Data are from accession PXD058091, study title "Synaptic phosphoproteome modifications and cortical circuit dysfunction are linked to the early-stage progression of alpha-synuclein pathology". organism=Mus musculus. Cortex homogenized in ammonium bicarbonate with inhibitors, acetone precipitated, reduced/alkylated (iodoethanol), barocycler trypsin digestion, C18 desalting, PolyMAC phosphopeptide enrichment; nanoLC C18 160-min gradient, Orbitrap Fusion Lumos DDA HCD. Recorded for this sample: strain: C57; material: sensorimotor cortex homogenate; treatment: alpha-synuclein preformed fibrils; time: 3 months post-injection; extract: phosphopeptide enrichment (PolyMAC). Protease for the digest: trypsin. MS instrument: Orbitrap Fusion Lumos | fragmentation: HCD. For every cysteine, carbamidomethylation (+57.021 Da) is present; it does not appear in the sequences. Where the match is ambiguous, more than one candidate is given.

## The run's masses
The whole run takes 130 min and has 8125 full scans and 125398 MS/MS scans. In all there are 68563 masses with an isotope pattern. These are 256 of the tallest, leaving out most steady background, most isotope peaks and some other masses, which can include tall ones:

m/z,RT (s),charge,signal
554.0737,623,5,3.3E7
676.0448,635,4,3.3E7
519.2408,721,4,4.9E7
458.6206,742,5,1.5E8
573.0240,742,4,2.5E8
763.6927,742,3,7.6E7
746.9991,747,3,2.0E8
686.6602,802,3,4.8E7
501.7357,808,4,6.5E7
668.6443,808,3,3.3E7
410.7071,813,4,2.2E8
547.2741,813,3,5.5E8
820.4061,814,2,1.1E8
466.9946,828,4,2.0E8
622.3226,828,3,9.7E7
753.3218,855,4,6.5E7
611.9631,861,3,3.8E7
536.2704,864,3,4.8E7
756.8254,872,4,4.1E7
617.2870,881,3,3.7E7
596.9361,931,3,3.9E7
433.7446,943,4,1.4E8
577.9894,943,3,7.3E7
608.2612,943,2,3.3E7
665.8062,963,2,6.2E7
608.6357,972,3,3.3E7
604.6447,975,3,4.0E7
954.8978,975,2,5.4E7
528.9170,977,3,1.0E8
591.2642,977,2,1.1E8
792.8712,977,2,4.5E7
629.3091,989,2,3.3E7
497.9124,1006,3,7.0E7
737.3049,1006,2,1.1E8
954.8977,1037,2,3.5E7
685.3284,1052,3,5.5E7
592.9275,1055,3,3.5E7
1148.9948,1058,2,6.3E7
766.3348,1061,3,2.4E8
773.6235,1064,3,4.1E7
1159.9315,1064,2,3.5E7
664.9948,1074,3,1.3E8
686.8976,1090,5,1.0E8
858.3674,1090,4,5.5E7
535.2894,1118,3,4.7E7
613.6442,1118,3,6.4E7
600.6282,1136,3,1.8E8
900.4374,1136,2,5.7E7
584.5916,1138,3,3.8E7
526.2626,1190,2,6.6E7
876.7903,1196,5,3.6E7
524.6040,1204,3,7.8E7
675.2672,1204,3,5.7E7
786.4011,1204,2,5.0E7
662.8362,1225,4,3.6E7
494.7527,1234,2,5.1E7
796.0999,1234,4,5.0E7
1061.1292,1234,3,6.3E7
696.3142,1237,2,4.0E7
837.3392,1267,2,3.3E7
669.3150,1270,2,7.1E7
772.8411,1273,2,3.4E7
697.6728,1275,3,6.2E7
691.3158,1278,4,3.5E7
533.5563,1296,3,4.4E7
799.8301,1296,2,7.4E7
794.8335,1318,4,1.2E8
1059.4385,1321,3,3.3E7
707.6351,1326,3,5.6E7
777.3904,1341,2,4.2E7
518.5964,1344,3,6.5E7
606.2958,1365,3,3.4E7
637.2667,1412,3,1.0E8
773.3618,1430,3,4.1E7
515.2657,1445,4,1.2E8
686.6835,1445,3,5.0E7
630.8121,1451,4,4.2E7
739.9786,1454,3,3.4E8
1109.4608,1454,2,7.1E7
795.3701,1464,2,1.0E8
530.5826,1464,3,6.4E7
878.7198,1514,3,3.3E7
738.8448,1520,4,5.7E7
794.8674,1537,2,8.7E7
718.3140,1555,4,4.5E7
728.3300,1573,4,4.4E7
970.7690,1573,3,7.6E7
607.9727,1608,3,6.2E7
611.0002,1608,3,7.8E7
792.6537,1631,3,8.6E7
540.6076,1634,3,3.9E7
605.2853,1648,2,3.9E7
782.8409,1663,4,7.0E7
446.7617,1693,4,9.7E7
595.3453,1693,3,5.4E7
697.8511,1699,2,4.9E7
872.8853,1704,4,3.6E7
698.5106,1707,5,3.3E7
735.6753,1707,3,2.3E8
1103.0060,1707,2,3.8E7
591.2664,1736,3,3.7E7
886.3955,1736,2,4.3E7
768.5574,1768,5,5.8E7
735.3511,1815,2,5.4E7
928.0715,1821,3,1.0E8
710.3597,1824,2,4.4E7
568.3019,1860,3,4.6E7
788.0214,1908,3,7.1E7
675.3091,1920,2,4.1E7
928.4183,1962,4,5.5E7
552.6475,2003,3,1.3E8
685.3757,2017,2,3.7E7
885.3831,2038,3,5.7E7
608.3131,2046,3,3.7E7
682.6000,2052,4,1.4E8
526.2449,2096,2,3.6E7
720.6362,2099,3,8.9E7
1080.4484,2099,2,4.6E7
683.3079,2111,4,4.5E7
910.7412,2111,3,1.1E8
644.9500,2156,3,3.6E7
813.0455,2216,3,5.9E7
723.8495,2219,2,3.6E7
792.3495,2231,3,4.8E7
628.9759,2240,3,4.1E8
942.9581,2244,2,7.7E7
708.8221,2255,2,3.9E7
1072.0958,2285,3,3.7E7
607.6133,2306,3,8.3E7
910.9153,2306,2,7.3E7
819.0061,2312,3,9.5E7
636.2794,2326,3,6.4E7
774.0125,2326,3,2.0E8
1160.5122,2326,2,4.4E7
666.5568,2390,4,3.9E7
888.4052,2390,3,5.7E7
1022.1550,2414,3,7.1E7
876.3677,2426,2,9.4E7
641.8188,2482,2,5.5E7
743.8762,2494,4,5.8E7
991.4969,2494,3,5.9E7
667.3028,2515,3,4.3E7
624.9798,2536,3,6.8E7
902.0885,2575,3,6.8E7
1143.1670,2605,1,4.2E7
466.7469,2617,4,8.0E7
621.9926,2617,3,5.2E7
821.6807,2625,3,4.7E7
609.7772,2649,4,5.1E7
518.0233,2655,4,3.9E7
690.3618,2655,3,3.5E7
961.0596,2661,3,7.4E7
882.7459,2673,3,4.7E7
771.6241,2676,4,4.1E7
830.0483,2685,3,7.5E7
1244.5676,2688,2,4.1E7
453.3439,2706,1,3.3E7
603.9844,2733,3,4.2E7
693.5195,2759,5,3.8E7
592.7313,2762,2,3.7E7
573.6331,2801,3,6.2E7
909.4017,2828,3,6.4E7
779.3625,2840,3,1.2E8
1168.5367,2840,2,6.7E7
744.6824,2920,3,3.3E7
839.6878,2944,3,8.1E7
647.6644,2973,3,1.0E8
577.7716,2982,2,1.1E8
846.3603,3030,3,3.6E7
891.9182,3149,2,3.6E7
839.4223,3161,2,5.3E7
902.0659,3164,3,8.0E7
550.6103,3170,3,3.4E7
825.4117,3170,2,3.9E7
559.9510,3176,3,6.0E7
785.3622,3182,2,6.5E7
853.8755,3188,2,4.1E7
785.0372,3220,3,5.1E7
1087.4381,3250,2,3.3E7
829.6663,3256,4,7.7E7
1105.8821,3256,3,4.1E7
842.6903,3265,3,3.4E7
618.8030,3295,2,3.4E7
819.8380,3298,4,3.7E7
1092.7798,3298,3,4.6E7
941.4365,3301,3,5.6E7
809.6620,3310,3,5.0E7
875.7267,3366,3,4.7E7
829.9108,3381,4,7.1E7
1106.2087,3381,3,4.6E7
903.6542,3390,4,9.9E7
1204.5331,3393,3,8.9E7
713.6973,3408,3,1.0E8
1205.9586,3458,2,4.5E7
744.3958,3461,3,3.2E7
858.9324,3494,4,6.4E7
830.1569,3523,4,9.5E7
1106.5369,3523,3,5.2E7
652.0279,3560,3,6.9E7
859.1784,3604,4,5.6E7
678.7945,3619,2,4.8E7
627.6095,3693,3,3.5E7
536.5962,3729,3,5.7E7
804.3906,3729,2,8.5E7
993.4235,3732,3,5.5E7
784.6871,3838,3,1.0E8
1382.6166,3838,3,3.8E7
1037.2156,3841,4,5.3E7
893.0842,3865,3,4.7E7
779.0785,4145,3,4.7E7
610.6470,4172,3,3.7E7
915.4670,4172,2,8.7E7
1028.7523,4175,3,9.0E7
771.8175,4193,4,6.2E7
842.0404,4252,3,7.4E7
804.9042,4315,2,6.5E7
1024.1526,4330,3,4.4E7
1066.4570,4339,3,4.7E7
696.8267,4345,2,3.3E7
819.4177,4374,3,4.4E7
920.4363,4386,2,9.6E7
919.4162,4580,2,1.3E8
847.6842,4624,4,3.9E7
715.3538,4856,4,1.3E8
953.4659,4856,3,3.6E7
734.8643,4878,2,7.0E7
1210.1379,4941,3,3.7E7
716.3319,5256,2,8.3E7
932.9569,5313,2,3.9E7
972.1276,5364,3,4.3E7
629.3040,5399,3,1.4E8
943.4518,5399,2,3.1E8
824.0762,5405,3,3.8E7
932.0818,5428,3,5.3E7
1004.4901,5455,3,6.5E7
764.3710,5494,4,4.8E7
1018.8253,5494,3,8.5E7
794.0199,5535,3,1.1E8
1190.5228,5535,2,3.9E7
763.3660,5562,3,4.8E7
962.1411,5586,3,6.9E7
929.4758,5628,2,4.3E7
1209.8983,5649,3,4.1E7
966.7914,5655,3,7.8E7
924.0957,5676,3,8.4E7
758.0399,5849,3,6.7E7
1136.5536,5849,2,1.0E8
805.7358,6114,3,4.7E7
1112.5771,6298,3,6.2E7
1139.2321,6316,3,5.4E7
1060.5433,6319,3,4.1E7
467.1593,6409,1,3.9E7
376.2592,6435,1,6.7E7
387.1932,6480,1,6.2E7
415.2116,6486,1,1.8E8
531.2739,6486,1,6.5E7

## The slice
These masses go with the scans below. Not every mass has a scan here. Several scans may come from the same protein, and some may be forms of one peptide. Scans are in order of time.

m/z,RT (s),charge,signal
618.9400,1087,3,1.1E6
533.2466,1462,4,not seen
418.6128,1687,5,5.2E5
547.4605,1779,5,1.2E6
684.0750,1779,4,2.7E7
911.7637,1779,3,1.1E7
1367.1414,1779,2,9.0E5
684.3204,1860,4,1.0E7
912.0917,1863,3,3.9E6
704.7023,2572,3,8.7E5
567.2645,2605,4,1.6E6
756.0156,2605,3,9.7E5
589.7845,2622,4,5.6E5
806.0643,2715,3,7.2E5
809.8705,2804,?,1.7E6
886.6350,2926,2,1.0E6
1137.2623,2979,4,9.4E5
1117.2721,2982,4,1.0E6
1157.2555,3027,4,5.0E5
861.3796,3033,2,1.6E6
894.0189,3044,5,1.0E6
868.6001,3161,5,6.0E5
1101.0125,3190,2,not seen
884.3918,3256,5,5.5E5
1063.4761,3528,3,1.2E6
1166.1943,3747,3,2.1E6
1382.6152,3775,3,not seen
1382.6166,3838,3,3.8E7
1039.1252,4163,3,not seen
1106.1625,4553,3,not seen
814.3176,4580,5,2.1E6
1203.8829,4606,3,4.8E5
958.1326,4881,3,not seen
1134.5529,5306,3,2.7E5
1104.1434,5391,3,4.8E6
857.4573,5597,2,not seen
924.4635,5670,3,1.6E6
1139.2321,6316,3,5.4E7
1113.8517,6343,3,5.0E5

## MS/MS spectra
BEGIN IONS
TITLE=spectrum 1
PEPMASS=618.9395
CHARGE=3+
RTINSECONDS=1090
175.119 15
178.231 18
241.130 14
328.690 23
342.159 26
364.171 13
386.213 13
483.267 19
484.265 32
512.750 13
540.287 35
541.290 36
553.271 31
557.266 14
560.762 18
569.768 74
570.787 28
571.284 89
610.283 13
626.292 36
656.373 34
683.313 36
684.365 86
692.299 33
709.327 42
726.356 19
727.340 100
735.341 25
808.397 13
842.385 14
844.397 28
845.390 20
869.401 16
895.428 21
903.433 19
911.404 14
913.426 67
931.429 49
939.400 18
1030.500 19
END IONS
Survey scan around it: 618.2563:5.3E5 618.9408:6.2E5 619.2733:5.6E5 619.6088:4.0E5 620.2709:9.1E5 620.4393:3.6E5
Best candidate: TRPESICSVTS[+79.9663]SGHEK
Reliability: 0.80
Runners-up: TRPESICSVTSS[+79.9663]GHEK (confidence 0.10)
Annotated peaks for the leading candidate: b(2)-NH3 at 241.130, y(7)-H3PO4(2+) at 364.171, b(5)-H2O at 553.271, y(5) at 557.266, b(5) at 571.284, y(6)-H3PO4 at 626.292, a(6) at 656.373, b(6) at 684.365, y(7)-H3PO4 at 727.340, b(7) at 844.397, a(8) at 903.433, b(8)-H2O at 913.426, b(8) at 931.429, b(9) at 1030.500

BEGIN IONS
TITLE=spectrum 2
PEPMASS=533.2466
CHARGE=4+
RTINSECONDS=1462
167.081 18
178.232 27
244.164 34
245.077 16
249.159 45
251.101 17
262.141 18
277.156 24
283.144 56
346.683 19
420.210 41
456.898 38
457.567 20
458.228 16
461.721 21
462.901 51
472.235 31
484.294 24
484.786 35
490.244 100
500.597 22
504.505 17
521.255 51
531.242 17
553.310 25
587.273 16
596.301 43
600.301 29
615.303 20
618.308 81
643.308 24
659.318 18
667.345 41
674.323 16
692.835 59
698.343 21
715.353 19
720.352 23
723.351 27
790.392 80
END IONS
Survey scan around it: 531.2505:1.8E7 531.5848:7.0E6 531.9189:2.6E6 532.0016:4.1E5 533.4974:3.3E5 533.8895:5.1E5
Best candidate: VKDEFTAEKEAS[+79.9663]PPTSADK
Reliability: 0.85
Annotated peaks: y(2) at 262.141, y(4) at 420.210, b(4) at 472.235, y(5) at 521.255, y(6)-H2O at 600.301, y(6) at 618.308, b(12)-H3PO4(2+) at 659.318, y(7)-NH3 at 698.343, y(7) at 715.353, b(6) at 720.352

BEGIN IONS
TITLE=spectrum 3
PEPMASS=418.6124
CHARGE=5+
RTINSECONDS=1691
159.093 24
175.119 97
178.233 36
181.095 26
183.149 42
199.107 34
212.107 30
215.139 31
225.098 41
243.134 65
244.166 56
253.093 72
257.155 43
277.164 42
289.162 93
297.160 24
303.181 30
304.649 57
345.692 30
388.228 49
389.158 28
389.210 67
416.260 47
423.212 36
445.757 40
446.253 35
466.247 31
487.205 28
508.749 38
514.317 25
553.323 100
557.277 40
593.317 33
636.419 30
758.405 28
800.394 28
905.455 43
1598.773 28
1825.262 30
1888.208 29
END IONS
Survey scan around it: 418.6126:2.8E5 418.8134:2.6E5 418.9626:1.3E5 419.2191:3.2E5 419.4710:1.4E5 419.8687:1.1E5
Best candidate: LEAHS[+79.9663]PKNEILSHHLQR
Reliability: 0.99
Annotated peaks: y(1) at 175.119, a(2) at 215.139, b(2) at 243.134, y(4)(2+) at 277.164, y(2) at 303.181, y(5)(2+) at 345.692, y(6)(2+) at 389.210, y(3) at 416.260, y(7)(2+) at 445.757, y(4) at 553.323

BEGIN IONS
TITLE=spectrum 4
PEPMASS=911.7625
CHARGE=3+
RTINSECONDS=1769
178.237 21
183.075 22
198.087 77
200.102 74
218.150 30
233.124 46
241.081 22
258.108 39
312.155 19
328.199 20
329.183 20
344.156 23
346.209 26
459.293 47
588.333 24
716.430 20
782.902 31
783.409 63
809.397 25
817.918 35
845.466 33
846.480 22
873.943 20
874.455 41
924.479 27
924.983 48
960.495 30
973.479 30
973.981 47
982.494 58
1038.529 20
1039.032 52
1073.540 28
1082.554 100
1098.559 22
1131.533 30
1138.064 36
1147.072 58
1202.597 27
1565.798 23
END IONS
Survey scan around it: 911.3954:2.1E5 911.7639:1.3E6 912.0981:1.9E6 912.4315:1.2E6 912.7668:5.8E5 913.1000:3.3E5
Best candidate: GSAQESLDTIS[+79.9663]PKNQHDEKELQAK
Reliability: 0.90
Runners-up: GSAQESLDT[+79.9663]ISPKNQHDEKELQAK (confidence 0.05)
Annotated peaks for the leading candidate: b(3)-H2O at 198.087, y(2) at 218.150, y(3)-H2O at 328.199, y(3)-NH3 at 329.183, b(4) at 344.156, y(3) at 346.209, y(4) at 459.293, y(5) at 588.333, y(6) at 716.430, y(13)(2+) at 782.902, y(7) at 845.466, y(16)-H3PO4(2+) at 924.479, y(16)-H3PO4(2+) iso1 at 924.983, y(8) at 960.495, y(16)(2+) at 973.479, y(16)(2+) iso1 at 973.981, y(18)-H3PO4(2+) at 1038.529

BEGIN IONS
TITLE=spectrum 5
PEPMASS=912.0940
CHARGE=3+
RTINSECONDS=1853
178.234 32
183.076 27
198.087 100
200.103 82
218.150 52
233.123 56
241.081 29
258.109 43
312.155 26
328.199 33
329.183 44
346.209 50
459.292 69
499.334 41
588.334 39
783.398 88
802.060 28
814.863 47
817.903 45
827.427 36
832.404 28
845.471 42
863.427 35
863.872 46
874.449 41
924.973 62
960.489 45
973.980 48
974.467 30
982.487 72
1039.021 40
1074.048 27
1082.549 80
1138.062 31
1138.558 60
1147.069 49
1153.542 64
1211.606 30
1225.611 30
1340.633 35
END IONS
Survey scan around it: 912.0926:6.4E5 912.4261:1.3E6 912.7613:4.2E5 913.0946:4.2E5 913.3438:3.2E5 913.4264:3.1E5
Against scan 4, the neutral mass is about 0.99 Da heavier. Recurring here: scan 4's y(2), y(3), y(4), y(5), y(7) and y(8). Shifted by that mass, divided by the ion's charge: that scan's y(13)(2+) to 783.398.
Best candidate: GSAQES[+79.9663]LDTISPKN[+0.9840]QHDEKELQAK
Reliability: 0.85
Annotated peaks: b(3)-H2O at 198.087, internal AQ at 200.103, y(2) at 218.150, internal QE at 258.109, y(3)-H2O at 328.199, y(3)-NH3 at 329.183, y(3) at 346.209, y(4) at 459.292, y(5) at 588.334, y(13)(2+) at 783.398, y(14)-H2O(2+) at 817.903, y(7) at 845.471, y(15)-H2O(2+) at 874.449, y(16)-H2O(2+) at 924.973, y(8) at 960.489, y(17)-H2O(2+) at 982.487, y(18)-H2O(2+) at 1039.021, y(19)-H3PO4(2+) at 1082.549, y(20)-H3PO4(2+) at 1147.069, y(10) at 1225.611, y(11) at 1340.633

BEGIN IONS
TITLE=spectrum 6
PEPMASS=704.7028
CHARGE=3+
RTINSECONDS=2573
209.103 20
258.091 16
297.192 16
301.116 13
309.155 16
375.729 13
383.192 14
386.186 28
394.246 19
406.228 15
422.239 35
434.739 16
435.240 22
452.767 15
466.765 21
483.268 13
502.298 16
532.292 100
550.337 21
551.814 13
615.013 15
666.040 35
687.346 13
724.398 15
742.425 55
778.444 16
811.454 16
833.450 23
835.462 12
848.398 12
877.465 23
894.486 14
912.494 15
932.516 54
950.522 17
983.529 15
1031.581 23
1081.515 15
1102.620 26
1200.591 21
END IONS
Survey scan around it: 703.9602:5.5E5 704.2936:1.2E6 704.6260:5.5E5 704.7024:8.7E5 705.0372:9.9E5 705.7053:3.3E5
Best candidate: PGPGIKPGEVVATS[+79.9663]PLPCKK
Reliability: 0.99
Annotated peaks: internal PC at 258.091, b(4) at 309.155, internal PGEV at 383.192, internal PCK at 386.186, a(5) at 394.246, y(7)-H3PO4(2+) at 406.228, b(5) at 422.239, y(3) at 435.240, b(10)(2+) at 466.765, y(4) at 532.292, b(6) at 550.337, b(12)(2+) at 551.814, y(6) at 742.425, y(7)-H3PO4 at 811.454, b(9) at 833.450, y(8)-H3PO4 at 912.494, b(10) at 932.516, y(9)-H3PO4 at 983.529, b(11) at 1031.581, y(9) at 1081.515, b(12) at 1102.620

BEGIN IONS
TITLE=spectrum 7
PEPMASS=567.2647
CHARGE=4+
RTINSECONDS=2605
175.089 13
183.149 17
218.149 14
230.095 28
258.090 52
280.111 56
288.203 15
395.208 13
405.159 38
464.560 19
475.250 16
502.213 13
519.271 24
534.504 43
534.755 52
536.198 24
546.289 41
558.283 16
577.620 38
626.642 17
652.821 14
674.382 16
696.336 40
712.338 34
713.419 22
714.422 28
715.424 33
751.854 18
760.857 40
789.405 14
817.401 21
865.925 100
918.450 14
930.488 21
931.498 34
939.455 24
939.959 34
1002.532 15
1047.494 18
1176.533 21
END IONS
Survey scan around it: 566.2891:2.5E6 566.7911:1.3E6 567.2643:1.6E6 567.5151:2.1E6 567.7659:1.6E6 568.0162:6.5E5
Best candidate: MPCFPIESKEEEDKAEQAK
Reliability: 0.99
Annotated peaks: y(2) at 218.149, internal PC-CO at 230.095, internal PC at 258.090, y(7)(2+) at 395.208, internal PCF at 405.159, y(12)(3+) at 464.560, y(4) at 475.250, internal PCFP at 502.213, y(18)(4+) at 534.504, y(18)(4+) iso1 at 534.755, b(4) at 536.198, y(5) at 546.289, y(15)(3+) at 577.620, y(16)(3+) at 626.642, y(11)(2+) at 652.821, y(6) at 674.382, y(12)(2+) at 696.336, y(18)(3+) at 712.338, y(13)-H2O(2+) at 751.854, y(13)(2+) at 760.857, y(7) at 789.405, y(14)(2+) at 817.401, y(15)(2+) at 865.925, y(8) at 918.450, y(16)(2+) at 939.455, y(16)(2+) iso1 at 939.959, y(9) at 1047.494, y(10) at 1176.533

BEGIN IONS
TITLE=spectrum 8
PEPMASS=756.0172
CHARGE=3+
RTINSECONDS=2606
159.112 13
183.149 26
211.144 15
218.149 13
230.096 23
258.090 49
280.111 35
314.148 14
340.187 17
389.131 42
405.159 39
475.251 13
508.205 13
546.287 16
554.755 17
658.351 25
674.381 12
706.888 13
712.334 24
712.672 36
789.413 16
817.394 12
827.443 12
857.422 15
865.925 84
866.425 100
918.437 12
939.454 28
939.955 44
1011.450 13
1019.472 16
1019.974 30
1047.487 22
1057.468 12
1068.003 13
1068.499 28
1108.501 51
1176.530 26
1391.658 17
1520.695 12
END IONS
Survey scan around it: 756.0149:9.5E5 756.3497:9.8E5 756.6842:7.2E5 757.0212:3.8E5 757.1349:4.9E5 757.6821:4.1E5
The same neutral mass as scan 7, at another charge and at about the same time. Recurring here: that scan's y(7), y(8), y(9), y(10), y(14)(2+), y(15)(2+), y(16)(2+) and y(18)(3+).
Best candidate: MPCFPIESKEEEDKAEQAK
Reliability: 0.99
Annotated peaks: y(2) at 218.149, internal PIE at 340.187, b(3) at 389.131, internal PCF at 405.159, y(4) at 475.251, y(5) at 546.287, y(6) at 674.381, y(18)(3+) at 712.334, y(18)(3+) iso1 at 712.672, y(7) at 789.413, y(14)(2+) at 817.394, y(15)-NH3(2+) at 857.422, y(15)(2+) at 865.925, y(15)(2+) iso1 at 866.425, y(8) at 918.437, y(16)(2+) at 939.454, y(16)(2+) iso1 at 939.955, y(17)(2+) at 1019.472, y(17)(2+) iso1 at 1019.974, y(9) at 1047.487, y(18)(2+) at 1068.003, y(18)(2+) iso1 at 1068.499, y(10) at 1176.530, y(12) at 1391.658, y(13) at 1520.695

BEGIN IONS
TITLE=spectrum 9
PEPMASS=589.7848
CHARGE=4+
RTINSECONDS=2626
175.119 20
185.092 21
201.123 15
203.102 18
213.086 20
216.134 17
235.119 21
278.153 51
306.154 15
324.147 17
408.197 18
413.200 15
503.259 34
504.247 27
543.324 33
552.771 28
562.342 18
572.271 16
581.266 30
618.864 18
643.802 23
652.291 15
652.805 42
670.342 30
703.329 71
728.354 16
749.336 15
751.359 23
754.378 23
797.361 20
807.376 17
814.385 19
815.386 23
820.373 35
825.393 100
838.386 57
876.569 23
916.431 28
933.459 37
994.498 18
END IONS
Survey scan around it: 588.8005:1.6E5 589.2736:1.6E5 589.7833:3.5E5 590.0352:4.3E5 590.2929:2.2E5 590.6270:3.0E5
Best candidate: APHWTSASLTEAAAHPHSPEMK
Reliability: 0.90
Annotated peaks: internal SP at 185.092, internal SL at 201.123, internal PH at 235.119, y(2) at 278.153, b(3) at 306.154, internal HW at 324.147, y(7)(2+) at 413.200, y(4) at 504.247, y(10)(2+) at 552.771, y(12)-H2O(2+) at 643.802, y(12)(2+) at 652.805, y(13)(2+) at 703.329, b(7) at 751.359, y(7)-H2O at 807.376, b(8)-H2O at 820.373, y(7) at 825.393, b(8) at 838.386, b(9)-H2O at 933.459

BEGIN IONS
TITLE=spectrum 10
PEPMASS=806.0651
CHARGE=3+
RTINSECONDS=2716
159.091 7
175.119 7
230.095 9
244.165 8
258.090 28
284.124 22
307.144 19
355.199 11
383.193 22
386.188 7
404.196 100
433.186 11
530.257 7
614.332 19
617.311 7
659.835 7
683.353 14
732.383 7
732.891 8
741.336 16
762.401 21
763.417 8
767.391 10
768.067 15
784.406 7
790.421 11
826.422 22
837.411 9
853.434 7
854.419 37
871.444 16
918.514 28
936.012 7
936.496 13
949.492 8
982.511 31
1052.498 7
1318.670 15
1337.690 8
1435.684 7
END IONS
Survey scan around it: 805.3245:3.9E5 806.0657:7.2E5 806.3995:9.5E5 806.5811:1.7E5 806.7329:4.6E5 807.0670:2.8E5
Best candidate: M[+15.9949]ERPGPGIKPGEVVATS[+79.9663]PLPCK
Reliability: 0.95
Annotated peaks: internal PC-CO at 230.095, internal PC at 258.090, internal PGE at 284.124, y(2) at 307.144, internal PGEV at 383.193, y(3)-H2O at 386.188, y(3) at 404.196, b(3) at 433.186, y(5) at 614.332, y(6)-H3PO4 at 683.353, b(14)(2+) at 732.383, y(14)-H3PO4(2+) at 732.891, b(7) at 741.336, y(7)-H3PO4 at 784.406, b(8)-CH4SO at 790.421, a(8) at 826.422, b(8) at 854.419, b(9)-CH4SO at 918.514, b(9) at 982.511

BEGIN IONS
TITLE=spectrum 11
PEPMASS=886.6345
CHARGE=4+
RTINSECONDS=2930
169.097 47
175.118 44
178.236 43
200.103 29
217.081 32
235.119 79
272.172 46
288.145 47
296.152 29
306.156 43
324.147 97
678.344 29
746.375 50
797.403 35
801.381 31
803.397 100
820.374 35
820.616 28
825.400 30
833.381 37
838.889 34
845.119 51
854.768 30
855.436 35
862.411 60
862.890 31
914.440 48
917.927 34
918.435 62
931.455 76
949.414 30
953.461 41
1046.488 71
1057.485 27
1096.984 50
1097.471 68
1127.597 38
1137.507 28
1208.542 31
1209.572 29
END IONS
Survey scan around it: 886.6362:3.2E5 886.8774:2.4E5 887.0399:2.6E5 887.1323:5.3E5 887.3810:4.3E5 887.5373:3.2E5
Best candidate: APHWTS[+79.9663]ASLTEAAAHPHS[+79.9663]PEMKDQGGAGEGLSR
Reliability: 0.40
Runners-up: APHWTSAS[+79.9663]LTEAAAHPHS[+79.9663]PEMKDQGGAGEGLSR (confidence 0.30); APHWTSASLT[+79.9663]EAAAHPHS[+79.9663]PEMKDQGGAGEGLSR (confidence 0.10); APHWT[+79.9663]SASLTEAAAHPHS[+79.9663]PEMKDQGGAGEGLSR (confidence 0.05)
Annotated peaks for the leading candidate: b(2) at 169.097, y(1) at 175.118, b(3)-H2O at 288.145, b(3) at 306.156, y(8) at 746.375, y(9) at 803.397, b(8)-H3PO4 at 820.374, y(18)-H3PO4(2+) at 917.927, y(18)-H3PO4(2+) iso1 at 918.435, y(10) at 931.455, y(11) at 1046.488, y(21)-H3PO4(2+) at 1057.485, y(21)-H2O(2+) at 1097.471

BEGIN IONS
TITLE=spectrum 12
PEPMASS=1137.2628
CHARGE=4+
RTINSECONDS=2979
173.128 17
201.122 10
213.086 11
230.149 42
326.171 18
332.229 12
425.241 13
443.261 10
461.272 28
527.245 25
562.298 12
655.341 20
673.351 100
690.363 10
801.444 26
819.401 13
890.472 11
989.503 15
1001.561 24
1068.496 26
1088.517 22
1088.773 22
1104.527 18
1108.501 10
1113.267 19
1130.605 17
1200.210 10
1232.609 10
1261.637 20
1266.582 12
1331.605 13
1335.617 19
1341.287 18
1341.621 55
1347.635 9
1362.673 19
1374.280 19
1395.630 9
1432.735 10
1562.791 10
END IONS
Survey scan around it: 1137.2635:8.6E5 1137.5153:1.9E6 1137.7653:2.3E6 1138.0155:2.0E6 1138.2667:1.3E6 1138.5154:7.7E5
Best candidate: VTKPDLVHQEAVDKEES[+79.9663]YES[+79.9663]SGEHESLTMESLKPDEGKK
Reliability: 0.15
Runners-up: VTKPDLVHQEAVDKEES[+79.9663]YESS[+79.9663]GEHESLTMESLKPDEGKK (confidence 0.15); VTKPDLVHQEAVDKEESYES[+79.9663]S[+79.9663]GEHESLTMESLKPDEGKK (confidence 0.15); VTKPDLVHQEAVDKEES[+79.9663]Y[+79.9663]ESSGEHESLTMESLKPDEGKK (confidence 0.05)
Annotated peaks for the leading candidate: a(2) at 173.128, b(2) at 201.122, internal PD at 213.086, internal TK at 230.149, internal PDL at 326.171, y(3) at 332.229, internal PDLV at 425.241, y(4)-H2O at 443.261, y(4) at 461.272, internal PDEGK at 527.245, internal PDLVH at 562.298, y(6)-H2O at 655.341, y(6) at 673.351, y(7) at 801.444, y(9) at 1001.561, y(10) at 1130.605, y(11) at 1261.637, y(12) at 1362.673, y(35)(3+) at 1374.280, b(13) at 1432.735, y(14) at 1562.791

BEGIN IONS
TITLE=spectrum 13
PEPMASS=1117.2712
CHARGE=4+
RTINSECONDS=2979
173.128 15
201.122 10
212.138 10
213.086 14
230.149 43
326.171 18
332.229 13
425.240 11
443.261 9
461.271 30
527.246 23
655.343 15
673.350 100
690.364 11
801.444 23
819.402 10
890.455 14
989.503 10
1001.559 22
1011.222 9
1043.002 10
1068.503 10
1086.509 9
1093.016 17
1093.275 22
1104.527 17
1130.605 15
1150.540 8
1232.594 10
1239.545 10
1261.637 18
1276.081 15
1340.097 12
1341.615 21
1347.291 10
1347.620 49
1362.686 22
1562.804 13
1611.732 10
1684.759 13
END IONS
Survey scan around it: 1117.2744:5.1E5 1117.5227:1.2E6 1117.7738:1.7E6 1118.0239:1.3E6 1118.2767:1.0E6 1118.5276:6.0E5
Best candidate: VTKPDLVHQEAVDKEESYES[+79.9663]SGEHESLTMESLKPDEGKK
Reliability: 0.40
Runners-up: VTKPDLVHQEAVDKEESYESS[+79.9663]GEHESLTMESLKPDEGKK (confidence 0.30); VTKPDLVHQEAVDKEES[+79.9663]YESSGEHESLTMESLKPDEGKK (confidence 0.10)
Annotated peaks for the leading candidate: a(2) at 173.128, b(2) at 201.122, internal TK-H2O at 212.138, internal PD at 213.086, internal TK at 230.149, internal PDL at 326.171, y(3) at 332.229, internal PDLV at 425.240, y(4)-H2O at 443.261, y(4) at 461.271, internal PDEGK at 527.246, y(6)-H2O at 655.343, y(6) at 673.350, y(7) at 801.444, y(9) at 1001.559, y(19)-NH3(2+) at 1043.002, y(10) at 1130.605, y(21)-H3PO4(2+) at 1150.540, y(11) at 1261.637, y(24)-H3PO4(2+) at 1340.097, y(12) at 1362.686, y(14) at 1562.804

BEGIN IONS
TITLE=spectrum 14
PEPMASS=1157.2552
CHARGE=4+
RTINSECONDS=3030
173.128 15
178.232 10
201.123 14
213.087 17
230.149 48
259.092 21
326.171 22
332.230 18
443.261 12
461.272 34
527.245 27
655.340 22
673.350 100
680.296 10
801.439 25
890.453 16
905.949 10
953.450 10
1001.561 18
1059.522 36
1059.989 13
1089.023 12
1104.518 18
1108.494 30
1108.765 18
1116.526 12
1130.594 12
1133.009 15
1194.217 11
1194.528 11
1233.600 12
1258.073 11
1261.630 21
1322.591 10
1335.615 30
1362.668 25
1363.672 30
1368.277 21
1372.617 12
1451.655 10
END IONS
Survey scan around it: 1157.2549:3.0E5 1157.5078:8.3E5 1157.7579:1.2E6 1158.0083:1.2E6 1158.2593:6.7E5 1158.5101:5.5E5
Best candidate: VTKPDLVHQEAVDKEES[+79.9663]YES[+79.9663]SGEHES[+79.9663]LTMESLKPDEGKK
Reliability: 0.15
Runners-up: VTKPDLVHQEAVDKEES[+79.9663]YESS[+79.9663]GEHES[+79.9663]LTMESLKPDEGKK (confidence 0.10); VTKPDLVHQEAVDKEESYES[+79.9663]S[+79.9663]GEHES[+79.9663]LTMESLKPDEGKK (confidence 0.10); VTKPDLVHQEAVDKEES[+79.9663]Y[+79.9663]ESSGEHES[+79.9663]LTMESLKPDEGKK (confidence 0.05)
Annotated peaks for the leading candidate: a(2) at 173.128, b(2) at 201.123, internal PDL at 326.171, y(3) at 332.230, y(4)-H2O at 443.261, y(4) at 461.272, internal PDEGK at 527.245, y(6)-H2O at 655.340, y(6) at 673.350, y(7) at 801.439, y(16)-H3PO4(2+) at 905.949, y(9) at 1001.561, y(10) at 1130.594, y(11) at 1261.630, y(12) at 1362.668, y(12) iso1 at 1363.672

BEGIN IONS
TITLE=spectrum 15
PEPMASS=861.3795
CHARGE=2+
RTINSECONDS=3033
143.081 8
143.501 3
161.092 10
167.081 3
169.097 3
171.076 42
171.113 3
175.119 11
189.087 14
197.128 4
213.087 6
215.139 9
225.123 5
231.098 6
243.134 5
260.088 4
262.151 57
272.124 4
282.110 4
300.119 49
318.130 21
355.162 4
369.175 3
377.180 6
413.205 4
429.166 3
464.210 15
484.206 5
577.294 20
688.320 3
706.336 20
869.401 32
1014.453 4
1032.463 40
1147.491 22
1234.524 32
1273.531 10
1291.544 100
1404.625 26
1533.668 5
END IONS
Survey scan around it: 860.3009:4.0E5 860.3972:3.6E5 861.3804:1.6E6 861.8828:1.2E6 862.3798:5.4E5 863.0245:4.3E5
Best candidate: STELGSDYYELSDSR
Reliability: 0.99
Annotated peaks: a(2) at 161.092, b(2)-H2O at 171.076, internal LG at 171.113, y(1) at 175.119, b(2) at 189.087, internal TE-H2O at 213.087, internal EL-CO at 215.139, internal EL-H2O at 225.123, internal TE at 231.098, internal EL at 243.134, internal GSD at 260.088, y(2) at 262.151, b(3)-H2O at 300.119, b(3) at 318.130, y(3) at 377.180, b(4)-H2O at 413.205, y(4) at 464.210, y(5) at 577.294, y(6)-H2O at 688.320, y(6) at 706.336, y(7) at 869.401, y(8)-H2O at 1014.453, y(8) at 1032.463, y(9) at 1147.491, y(10) at 1234.524, y(11)-H2O at 1273.531, y(11) at 1291.544, y(12) at 1404.625, y(13) at 1533.668

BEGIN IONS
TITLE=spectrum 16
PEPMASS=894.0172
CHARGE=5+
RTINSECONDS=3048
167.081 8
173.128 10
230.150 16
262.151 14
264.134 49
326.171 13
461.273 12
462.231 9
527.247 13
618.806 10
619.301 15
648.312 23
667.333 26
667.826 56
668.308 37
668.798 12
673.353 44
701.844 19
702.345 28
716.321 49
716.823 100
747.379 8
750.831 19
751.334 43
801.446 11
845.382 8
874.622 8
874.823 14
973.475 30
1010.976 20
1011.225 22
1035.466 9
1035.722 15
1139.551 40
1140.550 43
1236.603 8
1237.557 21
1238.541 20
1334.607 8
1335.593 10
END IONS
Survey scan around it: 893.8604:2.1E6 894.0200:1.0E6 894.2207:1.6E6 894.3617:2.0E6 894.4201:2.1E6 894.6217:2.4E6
Best candidate: VTKPDLVHQEAVDKEESYESSGEHESLTMES[+79.9663]LKPDEGKK
Reliability: 0.15
Runners-up: VTKPDLVHQEAVDKEESY[+79.9663]ESSGEHESLTMESLKPDEGKK (confidence 0.10); VTKPDLVHQEAVDKEESYESSGEHES[+79.9663]LTMESLKPDEGKK (confidence 0.05); VTKPDLVHQEAVDKEES[+79.9663]YESSGEHESLTMESLKPDEGKK (confidence 0.05)
Annotated peaks for the leading candidate: a(2) at 173.128, b(5)-H2O(2+) at 262.151, y(4) at 461.273, y(6) at 673.353, y(7) at 801.446, y(32)(3+) at 1238.541

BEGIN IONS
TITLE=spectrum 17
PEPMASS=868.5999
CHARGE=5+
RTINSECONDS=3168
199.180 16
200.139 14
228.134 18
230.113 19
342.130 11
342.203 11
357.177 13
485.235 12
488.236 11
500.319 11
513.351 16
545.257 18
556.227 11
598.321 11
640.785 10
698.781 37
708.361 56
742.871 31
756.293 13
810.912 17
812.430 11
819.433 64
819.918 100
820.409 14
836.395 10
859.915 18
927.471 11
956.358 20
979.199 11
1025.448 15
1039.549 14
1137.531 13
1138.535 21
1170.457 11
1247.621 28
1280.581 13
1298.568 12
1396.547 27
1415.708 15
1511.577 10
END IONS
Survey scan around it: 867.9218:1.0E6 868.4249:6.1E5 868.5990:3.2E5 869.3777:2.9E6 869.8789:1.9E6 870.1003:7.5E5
Best candidate: VTKPDLVHQEAVDKEESY[+79.9663]ESSGEHESLTMESLKPDEGK picked at isotope +1
Reliability: 0.15
Runners-up: VTKPDLVHQEAVDKEESYESSGEHESLTMES[+79.9663]LKPDEGK picked at isotope +1 (confidence 0.15); VTKPDLVHQEAVDKEESYESSGEHES[+79.9663]LTMESLKPDEGK picked at isotope +1 (confidence 0.05); VTKPDLVHQEAVDKEES[+79.9663]YESSGEHESLTMESLKPDEGK picked at isotope +1 (confidence 0.05)
Annotated peaks for the leading candidate: y(5) at 545.257, b(13)-NH3(2+) at 708.361, b(13)-NH3 at 1415.708

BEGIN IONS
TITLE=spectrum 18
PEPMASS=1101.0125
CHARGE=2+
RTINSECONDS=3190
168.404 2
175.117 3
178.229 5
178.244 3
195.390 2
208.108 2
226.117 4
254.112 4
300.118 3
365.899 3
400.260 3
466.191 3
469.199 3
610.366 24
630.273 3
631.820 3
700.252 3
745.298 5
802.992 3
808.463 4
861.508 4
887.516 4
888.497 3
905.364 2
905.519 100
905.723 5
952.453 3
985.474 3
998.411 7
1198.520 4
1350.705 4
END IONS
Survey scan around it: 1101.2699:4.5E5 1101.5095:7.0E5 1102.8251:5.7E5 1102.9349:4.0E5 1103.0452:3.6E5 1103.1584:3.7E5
Best candidate: SLS[+79.9663]PSPDSSTAADPPTPPQLR
Reliability: 0.35
Runners-up: SLSPS[+79.9663]PDSSTAADPPTPPQLR (confidence 0.30); S[+79.9663]LSPSPDSSTAADPPTPPQLR (confidence 0.10); SLSPSPDS[+79.9663]STAADPPTPPQLR (confidence 0.10)
Annotated peaks for the leading candidate: y(1) at 175.117, internal PQ at 226.117, internal SPD at 300.118, y(5) at 610.366, y(7) at 808.463, y(8)-H2O at 887.516, y(8)-NH3 at 888.497, y(8) at 905.519, b(13)-H3PO4 at 1198.520, y(13) at 1350.705

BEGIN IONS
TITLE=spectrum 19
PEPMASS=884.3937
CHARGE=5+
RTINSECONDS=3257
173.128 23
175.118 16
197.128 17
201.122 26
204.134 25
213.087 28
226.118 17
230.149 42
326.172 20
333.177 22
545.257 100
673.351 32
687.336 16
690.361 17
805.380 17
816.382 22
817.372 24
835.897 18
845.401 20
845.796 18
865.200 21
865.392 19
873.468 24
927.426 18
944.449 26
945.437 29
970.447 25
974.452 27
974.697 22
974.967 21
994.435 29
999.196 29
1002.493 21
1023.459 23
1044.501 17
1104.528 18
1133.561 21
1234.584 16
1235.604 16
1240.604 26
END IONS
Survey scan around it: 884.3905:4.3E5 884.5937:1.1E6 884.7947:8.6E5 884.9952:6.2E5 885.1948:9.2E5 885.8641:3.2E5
Best candidate: VTKPDLVHQEAVDKEES[+79.9663]YES[+79.9663]SGEHESLTMESLKPDEGK
Reliability: 0.05
Runners-up: VTKPDLVHQEAVDKEES[+79.9663]YESS[+79.9663]GEHESLTMESLKPDEGK (confidence 0.05); VTKPDLVHQEAVDKEES[+79.9663]YESSGEHES[+79.9663]LTMESLKPDEGK (confidence 0.05); VTKPDLVHQEAVDKEESYES[+79.9663]S[+79.9663]GEHESLTMESLKPDEGK (confidence 0.05)
Annotated peaks for the leading candidate: a(2) at 173.128, b(2) at 201.122, y(2) at 204.134, internal PDL at 326.172, y(3) at 333.177, y(5) at 545.257, y(6) at 673.351, internal PDLVHQ at 690.361, y(8) at 873.468, y(9) at 1002.493, y(10) at 1133.561, y(11) at 1234.584

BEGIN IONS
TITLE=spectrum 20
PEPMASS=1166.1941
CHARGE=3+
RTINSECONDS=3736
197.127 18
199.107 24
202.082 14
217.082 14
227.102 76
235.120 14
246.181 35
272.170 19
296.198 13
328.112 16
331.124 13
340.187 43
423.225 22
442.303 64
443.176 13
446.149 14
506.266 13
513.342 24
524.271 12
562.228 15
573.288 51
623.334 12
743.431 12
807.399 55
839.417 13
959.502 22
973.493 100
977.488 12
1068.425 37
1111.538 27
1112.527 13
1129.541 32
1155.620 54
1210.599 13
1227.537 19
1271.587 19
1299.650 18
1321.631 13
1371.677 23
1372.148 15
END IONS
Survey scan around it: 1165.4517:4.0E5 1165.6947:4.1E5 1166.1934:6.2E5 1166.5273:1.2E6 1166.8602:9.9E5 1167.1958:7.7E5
Best candidate: SEPELTTVAEVDES[+79.9663]N[+0.9840]GEEKSEPVSETEAPVVK
Reliability: 0.65
Runners-up: SEPELTTVAEVDES[+79.9663]NGEEKSEPVSETEAPVVK picked at isotope +1 (confidence 0.10); SEPELTTVAEVDESNGEEKS[+79.9663]EPVSETEAPVVK picked at isotope +1 (confidence 0.05)
Annotated peaks for the leading candidate: b(2) at 217.082, y(2) at 246.181, internal PVV at 296.198, internal PEL at 340.187, y(4) at 442.303, b(4) at 443.176, y(5) at 513.342, y(7) at 743.431, b(8)-H2O at 839.417, y(9) at 959.502, y(11) at 1155.620, b(12) at 1271.587, y(13) at 1371.677

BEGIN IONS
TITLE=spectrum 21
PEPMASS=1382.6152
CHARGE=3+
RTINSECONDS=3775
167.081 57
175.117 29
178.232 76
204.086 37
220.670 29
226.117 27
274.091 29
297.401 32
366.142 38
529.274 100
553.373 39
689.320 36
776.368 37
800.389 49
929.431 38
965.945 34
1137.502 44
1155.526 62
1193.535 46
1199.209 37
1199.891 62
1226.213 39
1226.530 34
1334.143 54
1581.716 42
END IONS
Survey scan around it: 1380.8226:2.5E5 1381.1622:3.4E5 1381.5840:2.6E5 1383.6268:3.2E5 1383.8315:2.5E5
Best candidate: ASQPS[+79.9663]PPAQEAGYSTLAQSYTPDHPSELPEEPSSPQER
Reliability: 0.25
Runners-up: ASQPSPPAQEAGYSTLAQSYT[+79.9663]PDHPSELPEEPSSPQER (confidence 0.10); ASQPSPPAQEAGYSTLAQS[+79.9663]YTPDHPSELPEEPSSPQER (confidence 0.05); ASQPSPPAQEAGYS[+79.9663]TLAQSYTPDHPSELPEEPSSPQER (confidence 0.05)
Annotated peaks for the leading candidate: y(1) at 175.117, y(4) at 529.274, y(7) at 800.389, y(8) at 929.431, y(17)(2+) at 965.945, y(10)-H2O at 1137.502, y(10) at 1155.526, y(14) at 1581.716

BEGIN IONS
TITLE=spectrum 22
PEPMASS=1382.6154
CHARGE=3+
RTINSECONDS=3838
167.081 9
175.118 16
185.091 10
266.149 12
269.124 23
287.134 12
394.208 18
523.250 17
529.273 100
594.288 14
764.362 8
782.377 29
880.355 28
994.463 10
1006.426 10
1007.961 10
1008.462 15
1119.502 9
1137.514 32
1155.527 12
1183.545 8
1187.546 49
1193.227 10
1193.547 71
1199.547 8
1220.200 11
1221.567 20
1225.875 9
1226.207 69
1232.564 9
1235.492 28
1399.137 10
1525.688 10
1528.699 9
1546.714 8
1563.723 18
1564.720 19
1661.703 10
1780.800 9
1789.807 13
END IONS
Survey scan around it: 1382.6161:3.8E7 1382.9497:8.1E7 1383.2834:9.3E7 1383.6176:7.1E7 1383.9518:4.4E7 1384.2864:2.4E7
Best candidate: ASQPSPPAQEAGYSTLAQSYTPDHPSELPEEPSS[+79.9663]PQER
Reliability: 0.45
Runners-up: ASQPSPPAQEAGYSTLAQSYTPDHPSELPEEPS[+79.9663]SPQER (confidence 0.15)
Annotated peaks for the leading candidate: internal PS-H2O at 167.081, y(1) at 175.118, internal PS at 185.091, internal PPA at 266.149, b(3)-H2O at 269.124, b(3) at 287.134, internal PPAQ at 394.208, internal PPAQE at 523.250, y(4) at 529.273, internal PPAQEA at 594.288, y(7)-H3PO4 at 782.377, y(7) at 880.355, y(10)-H3PO4 at 1137.514, y(10) at 1235.492, y(14)-H3PO4 at 1563.723, y(14)-H3PO4 iso1 at 1564.720, y(14) at 1661.703

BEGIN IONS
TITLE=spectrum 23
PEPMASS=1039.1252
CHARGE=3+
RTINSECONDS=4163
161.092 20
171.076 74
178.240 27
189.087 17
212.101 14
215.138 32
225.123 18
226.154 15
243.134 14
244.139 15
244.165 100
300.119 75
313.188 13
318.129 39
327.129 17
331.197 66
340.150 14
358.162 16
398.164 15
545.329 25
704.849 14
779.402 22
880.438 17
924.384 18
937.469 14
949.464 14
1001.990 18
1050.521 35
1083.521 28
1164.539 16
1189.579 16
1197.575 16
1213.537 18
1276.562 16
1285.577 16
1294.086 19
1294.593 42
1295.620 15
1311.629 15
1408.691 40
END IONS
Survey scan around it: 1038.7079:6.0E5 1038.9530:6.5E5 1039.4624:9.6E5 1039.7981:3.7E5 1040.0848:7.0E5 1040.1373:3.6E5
Best candidate: STELGSDYYELSDSRGSAQES[+79.9663]LDTISPK
Reliability: 0.75
Runners-up: STELGSDYYELSDSRGS[+79.9663]AQESLDTISPK (confidence 0.05)
Annotated peaks for the leading candidate: a(2) at 161.092, b(2)-H2O at 171.076, b(2) at 189.087, internal TI at 215.138, internal EL-H2O at 225.123, y(2)-H2O at 226.154, internal EL at 243.134, internal SR at 244.139, y(2) at 244.165, b(3)-H2O at 300.119, y(3)-H2O at 313.188, b(3) at 318.129, y(3) at 331.197, y(5) at 545.329, y(15)-H3PO4(2+) at 779.402, y(21)(2+) at 1213.537, y(24)-H3PO4(2+) at 1294.086, y(24)-H3PO4(2+) iso1 at 1294.593

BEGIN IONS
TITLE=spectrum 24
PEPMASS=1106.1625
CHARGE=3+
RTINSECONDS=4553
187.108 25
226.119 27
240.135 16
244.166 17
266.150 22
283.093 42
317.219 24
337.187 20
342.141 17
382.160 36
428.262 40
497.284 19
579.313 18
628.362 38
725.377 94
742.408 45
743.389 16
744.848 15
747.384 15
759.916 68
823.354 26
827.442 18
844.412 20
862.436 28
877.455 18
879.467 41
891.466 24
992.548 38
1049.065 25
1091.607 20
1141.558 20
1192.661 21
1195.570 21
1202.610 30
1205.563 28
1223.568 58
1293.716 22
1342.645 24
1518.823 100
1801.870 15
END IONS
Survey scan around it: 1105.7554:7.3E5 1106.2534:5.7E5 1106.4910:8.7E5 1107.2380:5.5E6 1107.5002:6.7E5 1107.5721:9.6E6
Best candidate: ERPISMINEASNYNMASDYAVHPMS[+79.9663]PVGR
Reliability: 0.90
Annotated peaks: b(4)-NH3(2+) at 240.135, y(4) at 428.262, y(5)-H3PO4 at 497.284, y(7)-H3PO4 at 725.377, b(13)-NH3(2+) at 744.848, y(7) at 823.354, b(7) at 827.442, y(8)-H3PO4 at 862.436, b(12) at 1342.645

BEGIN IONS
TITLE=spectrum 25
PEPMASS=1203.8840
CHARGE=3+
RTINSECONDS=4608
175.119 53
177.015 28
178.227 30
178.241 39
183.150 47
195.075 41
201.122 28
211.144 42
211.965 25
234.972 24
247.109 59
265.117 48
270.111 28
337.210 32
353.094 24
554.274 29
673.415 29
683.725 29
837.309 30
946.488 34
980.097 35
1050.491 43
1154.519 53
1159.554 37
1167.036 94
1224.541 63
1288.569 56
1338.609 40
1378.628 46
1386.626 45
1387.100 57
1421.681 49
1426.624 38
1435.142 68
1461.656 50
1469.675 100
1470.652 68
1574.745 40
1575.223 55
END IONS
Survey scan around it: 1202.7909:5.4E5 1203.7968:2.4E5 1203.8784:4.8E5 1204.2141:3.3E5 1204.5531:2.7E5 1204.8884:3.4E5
Best candidate: YTVPLPS[+79.9663]PVQDSENLSGESGSFYEGTDDKVRR
Reliability: 0.90
Annotated peaks: y(1) at 175.119, internal PL-CO at 183.150, internal TV at 201.122, internal PL at 211.144, b(2)-H2O at 247.109, b(2) at 265.117, y(5)(2+) at 337.210, y(5) at 673.415, y(8) at 946.488, y(19)-NH3(2+) at 1050.491, y(21)(2+) at 1167.036, y(22)(2+) at 1224.541, y(23)(2+) at 1288.569, y(25)(2+) at 1386.626, y(27)-H3PO4(2+) at 1469.675, y(29)-H3PO4(2+) at 1574.745, y(28)(2+) at 1575.223

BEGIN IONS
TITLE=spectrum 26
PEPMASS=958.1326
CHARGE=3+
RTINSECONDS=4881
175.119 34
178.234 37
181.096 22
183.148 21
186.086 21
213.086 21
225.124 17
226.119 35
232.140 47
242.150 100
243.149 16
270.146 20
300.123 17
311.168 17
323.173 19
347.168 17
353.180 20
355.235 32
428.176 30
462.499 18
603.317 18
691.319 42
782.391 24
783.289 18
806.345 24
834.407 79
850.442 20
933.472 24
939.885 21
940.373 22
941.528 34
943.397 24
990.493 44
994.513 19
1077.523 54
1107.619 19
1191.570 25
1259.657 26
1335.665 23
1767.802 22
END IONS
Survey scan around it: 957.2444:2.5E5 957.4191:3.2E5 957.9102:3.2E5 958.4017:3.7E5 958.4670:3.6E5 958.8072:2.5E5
Best candidate: IQIPDSQPQS[+79.9663]PGPLGSLSGVGSSGGLSNR
Reliability: 0.65
Runners-up: IQIPDSQPQSPGPLGS[+79.9663]LSGVGSSGGLSNR (confidence 0.25)
Annotated peaks for the leading candidate: y(1) at 175.119, b(2)-NH3 at 225.124, b(2) at 242.150, b(3) at 355.235, internal PDSQ at 428.176, y(6) at 603.317, b(7) at 782.391, y(9) at 834.407, y(10) at 933.472, y(11) at 990.493, y(12) at 1077.523

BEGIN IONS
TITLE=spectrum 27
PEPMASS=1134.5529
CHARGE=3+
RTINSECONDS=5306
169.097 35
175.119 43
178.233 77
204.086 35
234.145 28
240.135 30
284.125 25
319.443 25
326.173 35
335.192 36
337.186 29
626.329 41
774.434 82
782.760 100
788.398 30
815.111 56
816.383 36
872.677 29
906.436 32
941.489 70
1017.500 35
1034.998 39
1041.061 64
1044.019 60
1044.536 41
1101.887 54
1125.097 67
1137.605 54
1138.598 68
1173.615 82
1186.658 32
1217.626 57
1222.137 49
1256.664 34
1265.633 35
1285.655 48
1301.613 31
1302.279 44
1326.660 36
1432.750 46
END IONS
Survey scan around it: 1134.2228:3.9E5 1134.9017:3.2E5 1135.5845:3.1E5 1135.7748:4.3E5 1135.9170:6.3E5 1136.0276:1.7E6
Best candidate: VSEGPRPFAPVFFQS[+79.9663]DDKVSLQDPSALATSK picked at isotope +1
Reliability: 0.40
Runners-up: VSEGPRPFAPVFFQ[+0.9840]S[+79.9663]DDKVSLQDPSALATSK (confidence 0.10); VSEGPRPFAPVFFQSDDKVS[+79.9663]LQDPSALATSK picked at isotope +1 (confidence 0.10)
Annotated peaks for the leading candidate: b(2)-H2O at 169.097, y(2) at 234.145, internal EGP at 284.125, y(3) at 335.192, b(6) at 626.329, y(8) at 774.434, b(9) at 941.489, b(11) at 1137.605, y(12) at 1217.626

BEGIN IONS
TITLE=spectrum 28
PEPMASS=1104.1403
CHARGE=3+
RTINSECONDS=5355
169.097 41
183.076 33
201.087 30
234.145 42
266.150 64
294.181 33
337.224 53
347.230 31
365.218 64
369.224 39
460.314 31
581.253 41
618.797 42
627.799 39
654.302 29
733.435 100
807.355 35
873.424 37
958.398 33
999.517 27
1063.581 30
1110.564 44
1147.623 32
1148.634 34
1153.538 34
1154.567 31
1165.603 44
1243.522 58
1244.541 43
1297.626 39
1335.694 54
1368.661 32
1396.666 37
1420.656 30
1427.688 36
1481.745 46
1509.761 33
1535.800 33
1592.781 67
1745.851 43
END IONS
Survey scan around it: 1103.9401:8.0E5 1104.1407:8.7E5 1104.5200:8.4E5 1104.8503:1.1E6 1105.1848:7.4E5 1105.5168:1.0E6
Best candidate: RPEFFTFGGNTAALT[+79.9663]PLS[+79.9663]PSTSENCSAYK
Reliability: 0.80
Annotated peaks: b(11)-H2O(2+) at 618.797, b(11)(2+) at 627.799, b(12)-H2O(2+) at 654.302, y(8) at 958.398, b(10) at 1153.538, y(11) at 1243.522, a(13) at 1368.661, b(13) at 1396.666, b(14) at 1509.761, b(15)-H3PO4 at 1592.781
Probably mixed in: EAESCDCLQGFQLTHSLGGGTGSGMGTLLISK (3+), giving b(2) at 201.087, y(2) at 234.145, y(3) at 347.230, y(4) at 460.314, y(11) at 1063.581, y(15) at 1335.694

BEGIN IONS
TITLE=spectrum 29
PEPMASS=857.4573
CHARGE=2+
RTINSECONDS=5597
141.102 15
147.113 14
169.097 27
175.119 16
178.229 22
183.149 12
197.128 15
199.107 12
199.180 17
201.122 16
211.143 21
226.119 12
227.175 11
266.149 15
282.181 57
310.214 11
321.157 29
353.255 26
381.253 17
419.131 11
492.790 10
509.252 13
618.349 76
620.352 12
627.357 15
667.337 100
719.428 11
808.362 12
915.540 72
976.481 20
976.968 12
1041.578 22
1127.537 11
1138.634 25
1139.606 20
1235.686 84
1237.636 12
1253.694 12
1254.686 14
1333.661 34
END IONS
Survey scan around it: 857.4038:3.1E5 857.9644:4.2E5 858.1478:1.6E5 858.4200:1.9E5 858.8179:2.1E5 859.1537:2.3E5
Best candidate: APLVPPGS[+79.9663]PVVNALFR
Reliability: 0.99
Annotated peaks: a(2) at 141.102, b(2) at 169.097, y(1) at 175.119, internal PL-CO at 183.149, internal VP at 197.128, internal PL at 211.143, b(3) at 282.181, internal PLV at 310.214, a(4) at 353.255, b(4) at 381.253, internal PPGS[+79.9663] at 419.131, y(9)-H3PO4(2+) at 492.790, y(12)-H3PO4(2+) at 618.349, y(5) at 620.352, y(12)(2+) at 667.337, y(8) at 915.540, y(10)-H3PO4 at 1041.578, y(11)-H3PO4 at 1138.634, y(12)-H3PO4 at 1235.686, y(12) at 1333.661

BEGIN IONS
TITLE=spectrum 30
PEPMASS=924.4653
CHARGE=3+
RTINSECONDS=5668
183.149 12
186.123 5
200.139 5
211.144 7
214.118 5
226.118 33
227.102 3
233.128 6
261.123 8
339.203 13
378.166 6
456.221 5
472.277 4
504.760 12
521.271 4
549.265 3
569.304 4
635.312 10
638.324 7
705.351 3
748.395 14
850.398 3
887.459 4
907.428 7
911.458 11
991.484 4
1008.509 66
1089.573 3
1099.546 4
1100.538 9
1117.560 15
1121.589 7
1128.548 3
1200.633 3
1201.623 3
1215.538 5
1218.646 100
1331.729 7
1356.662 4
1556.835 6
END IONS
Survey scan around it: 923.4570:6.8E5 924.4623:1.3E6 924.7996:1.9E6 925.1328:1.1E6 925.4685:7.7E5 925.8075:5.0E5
Best candidate: NVNQLS[+79.9663]PDGPLPQLPLPYINSSATR
Reliability: 0.99
Annotated peaks: internal PL-CO at 183.149, a(2) at 186.123, internal PL at 211.144, b(2) at 214.118, internal PQ at 226.118, internal PY-CO at 233.128, internal PY at 261.123, internal LPQ at 339.203, b(4) at 456.221, y(9)(2+) at 504.760, y(5) at 521.271, b(5) at 569.304, y(6) at 635.312, b(6)-H3PO4 at 638.324, y(7) at 748.395, b(8)-H3PO4 at 850.398, b(9)-H3PO4 at 907.428, y(8) at 911.458, y(9)-NH3 at 991.484, y(9) at 1008.509, b(11)-H3PO4 at 1117.560, y(10) at 1121.589, y(11)-H2O at 1200.633, y(11)-NH3 at 1201.623, b(11) at 1215.538, y(11) at 1218.646, y(12) at 1331.729, y(14) at 1556.835

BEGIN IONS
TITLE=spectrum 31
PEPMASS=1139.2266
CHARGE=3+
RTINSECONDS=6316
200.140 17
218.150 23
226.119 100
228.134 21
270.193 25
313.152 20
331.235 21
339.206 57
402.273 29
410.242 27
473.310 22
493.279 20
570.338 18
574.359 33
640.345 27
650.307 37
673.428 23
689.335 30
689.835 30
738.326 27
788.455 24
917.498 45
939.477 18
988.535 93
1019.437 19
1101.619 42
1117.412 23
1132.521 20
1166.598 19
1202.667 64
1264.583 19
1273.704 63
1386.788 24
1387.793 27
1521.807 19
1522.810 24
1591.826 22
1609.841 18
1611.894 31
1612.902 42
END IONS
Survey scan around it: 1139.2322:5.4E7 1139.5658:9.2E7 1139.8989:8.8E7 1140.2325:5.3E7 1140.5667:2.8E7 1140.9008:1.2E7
Best candidate: RLSNVSS[+79.9663]S[+79.9663]GSINLLESPQLATLAEDVTAALAK
Reliability: 0.20
Runners-up: RLSNVS[+79.9663]S[+79.9663]SGSINLLESPQLATLAEDVTAALAK (confidence 0.15); RLSNVS[+79.9663]SS[+79.9663]GSINLLESPQLATLAEDVTAALAK (confidence 0.15); RLS[+79.9663]NVSSS[+79.9663]GSINLLESPQLATLAEDVTAALAK (confidence 0.10)
Annotated peaks for the leading candidate: y(2)-H2O at 200.140, y(2) at 218.150, internal PQ at 226.119, internal IN at 228.134, b(2) at 270.193, internal SPQ at 313.152, y(3) at 331.235, internal PQL at 339.206, y(4) at 402.273, internal PQLA at 410.242, y(5) at 473.310, b(5) at 570.338, y(6) at 574.359, b(6)-NH3 at 640.345, y(7) at 673.428, b(13)-H3PO4(2+) at 689.335, b(13)-H3PO4(2+) iso1 at 689.835, b(13)(2+) at 738.326, y(8) at 788.455, y(9) at 917.498, y(10) at 988.535, y(11) at 1101.619, b(10)-H2O at 1117.412, y(12) at 1202.667, b(12)-H3PO4 at 1264.583, y(13) at 1273.704, y(14) at 1386.788, y(14) iso1 at 1387.793, y(16) at 1611.894, y(16) iso1 at 1612.902

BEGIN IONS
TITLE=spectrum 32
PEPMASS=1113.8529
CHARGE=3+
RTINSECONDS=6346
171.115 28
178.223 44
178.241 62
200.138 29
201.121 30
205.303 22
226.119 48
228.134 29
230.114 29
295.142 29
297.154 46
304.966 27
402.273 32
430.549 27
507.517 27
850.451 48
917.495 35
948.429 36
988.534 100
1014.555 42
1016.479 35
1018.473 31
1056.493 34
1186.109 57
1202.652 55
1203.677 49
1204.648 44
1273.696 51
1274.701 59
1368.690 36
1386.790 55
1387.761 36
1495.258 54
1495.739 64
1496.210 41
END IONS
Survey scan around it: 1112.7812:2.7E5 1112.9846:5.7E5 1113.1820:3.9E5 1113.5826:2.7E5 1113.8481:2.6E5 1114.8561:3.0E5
Best candidate: no confident match

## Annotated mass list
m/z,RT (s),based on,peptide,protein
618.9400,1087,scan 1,TRPESICSVTS[+79.9663]SGHEK (site uncertain),Plekha5
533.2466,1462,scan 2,VKDEFTAEKEAS[+79.9663]PPTSADK,Map2
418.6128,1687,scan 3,LEAHS[+79.9663]PKNEILSHHLQR,Plekha5
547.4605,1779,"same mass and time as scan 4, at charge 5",GSAQESLDTIS[+79.9663]PKNQHDEKELQAK (site uncertain),Map2
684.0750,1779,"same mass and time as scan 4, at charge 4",GSAQESLDTIS[+79.9663]PKNQHDEKELQAK (site uncertain),Map2
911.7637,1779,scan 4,GSAQESLDTIS[+79.9663]PKNQHDEKELQAK (site uncertain),Map2
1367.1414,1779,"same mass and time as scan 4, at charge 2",GSAQESLDTIS[+79.9663]PKNQHDEKELQAK (site uncertain),Map2
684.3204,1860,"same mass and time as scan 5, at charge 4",GSAQES[+79.9663]LDTISPKN[+0.9840]QHDEKELQAK,Map2
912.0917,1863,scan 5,GSAQES[+79.9663]LDTISPKN[+0.9840]QHDEKELQAK,Map2
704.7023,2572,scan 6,PGPGIKPGEVVATS[+79.9663]PLPCKK,Isyna1
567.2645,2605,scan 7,MPCFPIESKEEEDKAEQAK,Map2
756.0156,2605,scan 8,MPCFPIESKEEEDKAEQAK,Map2
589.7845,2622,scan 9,APHWTSASLTEAAAHPHSPEMK,Map2
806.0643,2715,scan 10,M[+15.9949]ERPGPGIKPGEVVATS[+79.9663]PLPCK,Isyna1
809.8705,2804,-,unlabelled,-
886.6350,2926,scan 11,APHWTS[+79.9663]ASLTEAAAHPHS[+79.9663]PEMKDQGGAGEGLSR (site uncertain),Map2
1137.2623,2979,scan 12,VTKPDLVHQEAVDKEES[+79.9663]YES[+79.9663]SGEHESLTMESLKPDEGKK (only a guess),"Map2, if the peptide is right"
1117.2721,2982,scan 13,VTKPDLVHQEAVDKEESYES[+79.9663]SGEHESLTMESLKPDEGKK (site uncertain),Map2
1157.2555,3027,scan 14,VTKPDLVHQEAVDKEES[+79.9663]YES[+79.9663]SGEHES[+79.9663]LTMESLKPDEGKK (only a guess),"Map2, if the peptide is right"
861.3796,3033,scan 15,STELGSDYYELSDSR,Map2
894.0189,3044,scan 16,VTKPDLVHQEAVDKEESYESSGEHESLTMES[+79.9663]LKPDEGKK (only a guess),"Map2, if the peptide is right"
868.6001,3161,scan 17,VTKPDLVHQEAVDKEESY[+79.9663]ESSGEHESLTMESLKPDEGK picked at isotope +1 (only a guess),"Map2, if the peptide is right"
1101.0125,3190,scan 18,SLS[+79.9663]PSPDSSTAADPPTPPQLR (site uncertain),Plekha5
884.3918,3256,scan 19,VTKPDLVHQEAVDKEES[+79.9663]YES[+79.9663]SGEHESLTMESLKPDEGK (only a guess),"Map2, if the peptide is right"
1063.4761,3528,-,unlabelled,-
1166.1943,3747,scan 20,SEPELTTVAEVDES[+79.9663]N[+0.9840]GEEKSEPVSETEAPVVK (uncertain),"Plekha5, if the peptide is right"
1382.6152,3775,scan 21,ASQPS[+79.9663]PPAQEAGYSTLAQSYTPDHPSELPEEPSSPQER (only a guess),"Map2, if the peptide is right"
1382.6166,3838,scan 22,ASQPSPPAQEAGYSTLAQSYTPDHPSELPEEPSS[+79.9663]PQER (only a guess),"Map2, if the peptide is right"
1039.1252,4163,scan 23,STELGSDYYELSDSRGSAQES[+79.9663]LDTISPK (site uncertain),Map2
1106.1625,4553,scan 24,ERPISMINEASNYNMASDYAVHPMS[+79.9663]PVGR,Plekha5
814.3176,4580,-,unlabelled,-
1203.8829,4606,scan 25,YTVPLPS[+79.9663]PVQDSENLSGESGSFYEGTDDKVRR,Map2
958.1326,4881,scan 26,IQIPDSQPQS[+79.9663]PGPLGSLSGVGSSGGLSNR (site uncertain),Wdr81
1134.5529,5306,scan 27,VSEGPRPFAPVFFQS[+79.9663]DDKVSLQDPSALATSK picked at isotope +1 (only a guess),"Map2, if the peptide is right"
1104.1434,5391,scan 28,RPEFFTFGGNTAALT[+79.9663]PLS[+79.9663]PSTSENCSAYK (uncertain),"Trappc8, if the peptide is right"
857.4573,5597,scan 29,APLVPPGS[+79.9663]PVVNALFR,Isyna1
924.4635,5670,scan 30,NVNQLS[+79.9663]PDGPLPQLPLPYINSSATR,Trappc8
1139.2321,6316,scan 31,RLSNVSS[+79.9663]S[+79.9663]GSINLLESPQLATLAEDVTAALAK (only a guess),"Map2, if the peptide is right"
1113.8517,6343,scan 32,unlabelled,-

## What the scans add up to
- Scans 1, 3, 18 and 24: 4 peptides of Pleckstrin homology domain containing, family A member 5 (Plekha5, E9Q6H8). These scans cover residues 117-145, 474-489, 655-671 and 1241-1261 of its 1269 residues. Scan 20 may belong here too.
- Scans 2, 4, 5, 7, 8, 9, 11, 13, 15, 23 and 25: 9 peptides of Microtubule-associated protein 2 (Map2, P20357). These scans cover residues 11-43, 583-621, 757-775, 877-908, 927-945 and 1120-1158 of its 1828 residues. Scans 12, 14, 16, 17, 19, 21, 22, 27 and 31 may belong here too.
- Scans 6, 10 and 29: 3 peptides of Inositol-3-phosphate synthase 1 (Isyna1, Q9JHU9). These scans cover residues 466-481 and 508-530 of its 557 residues.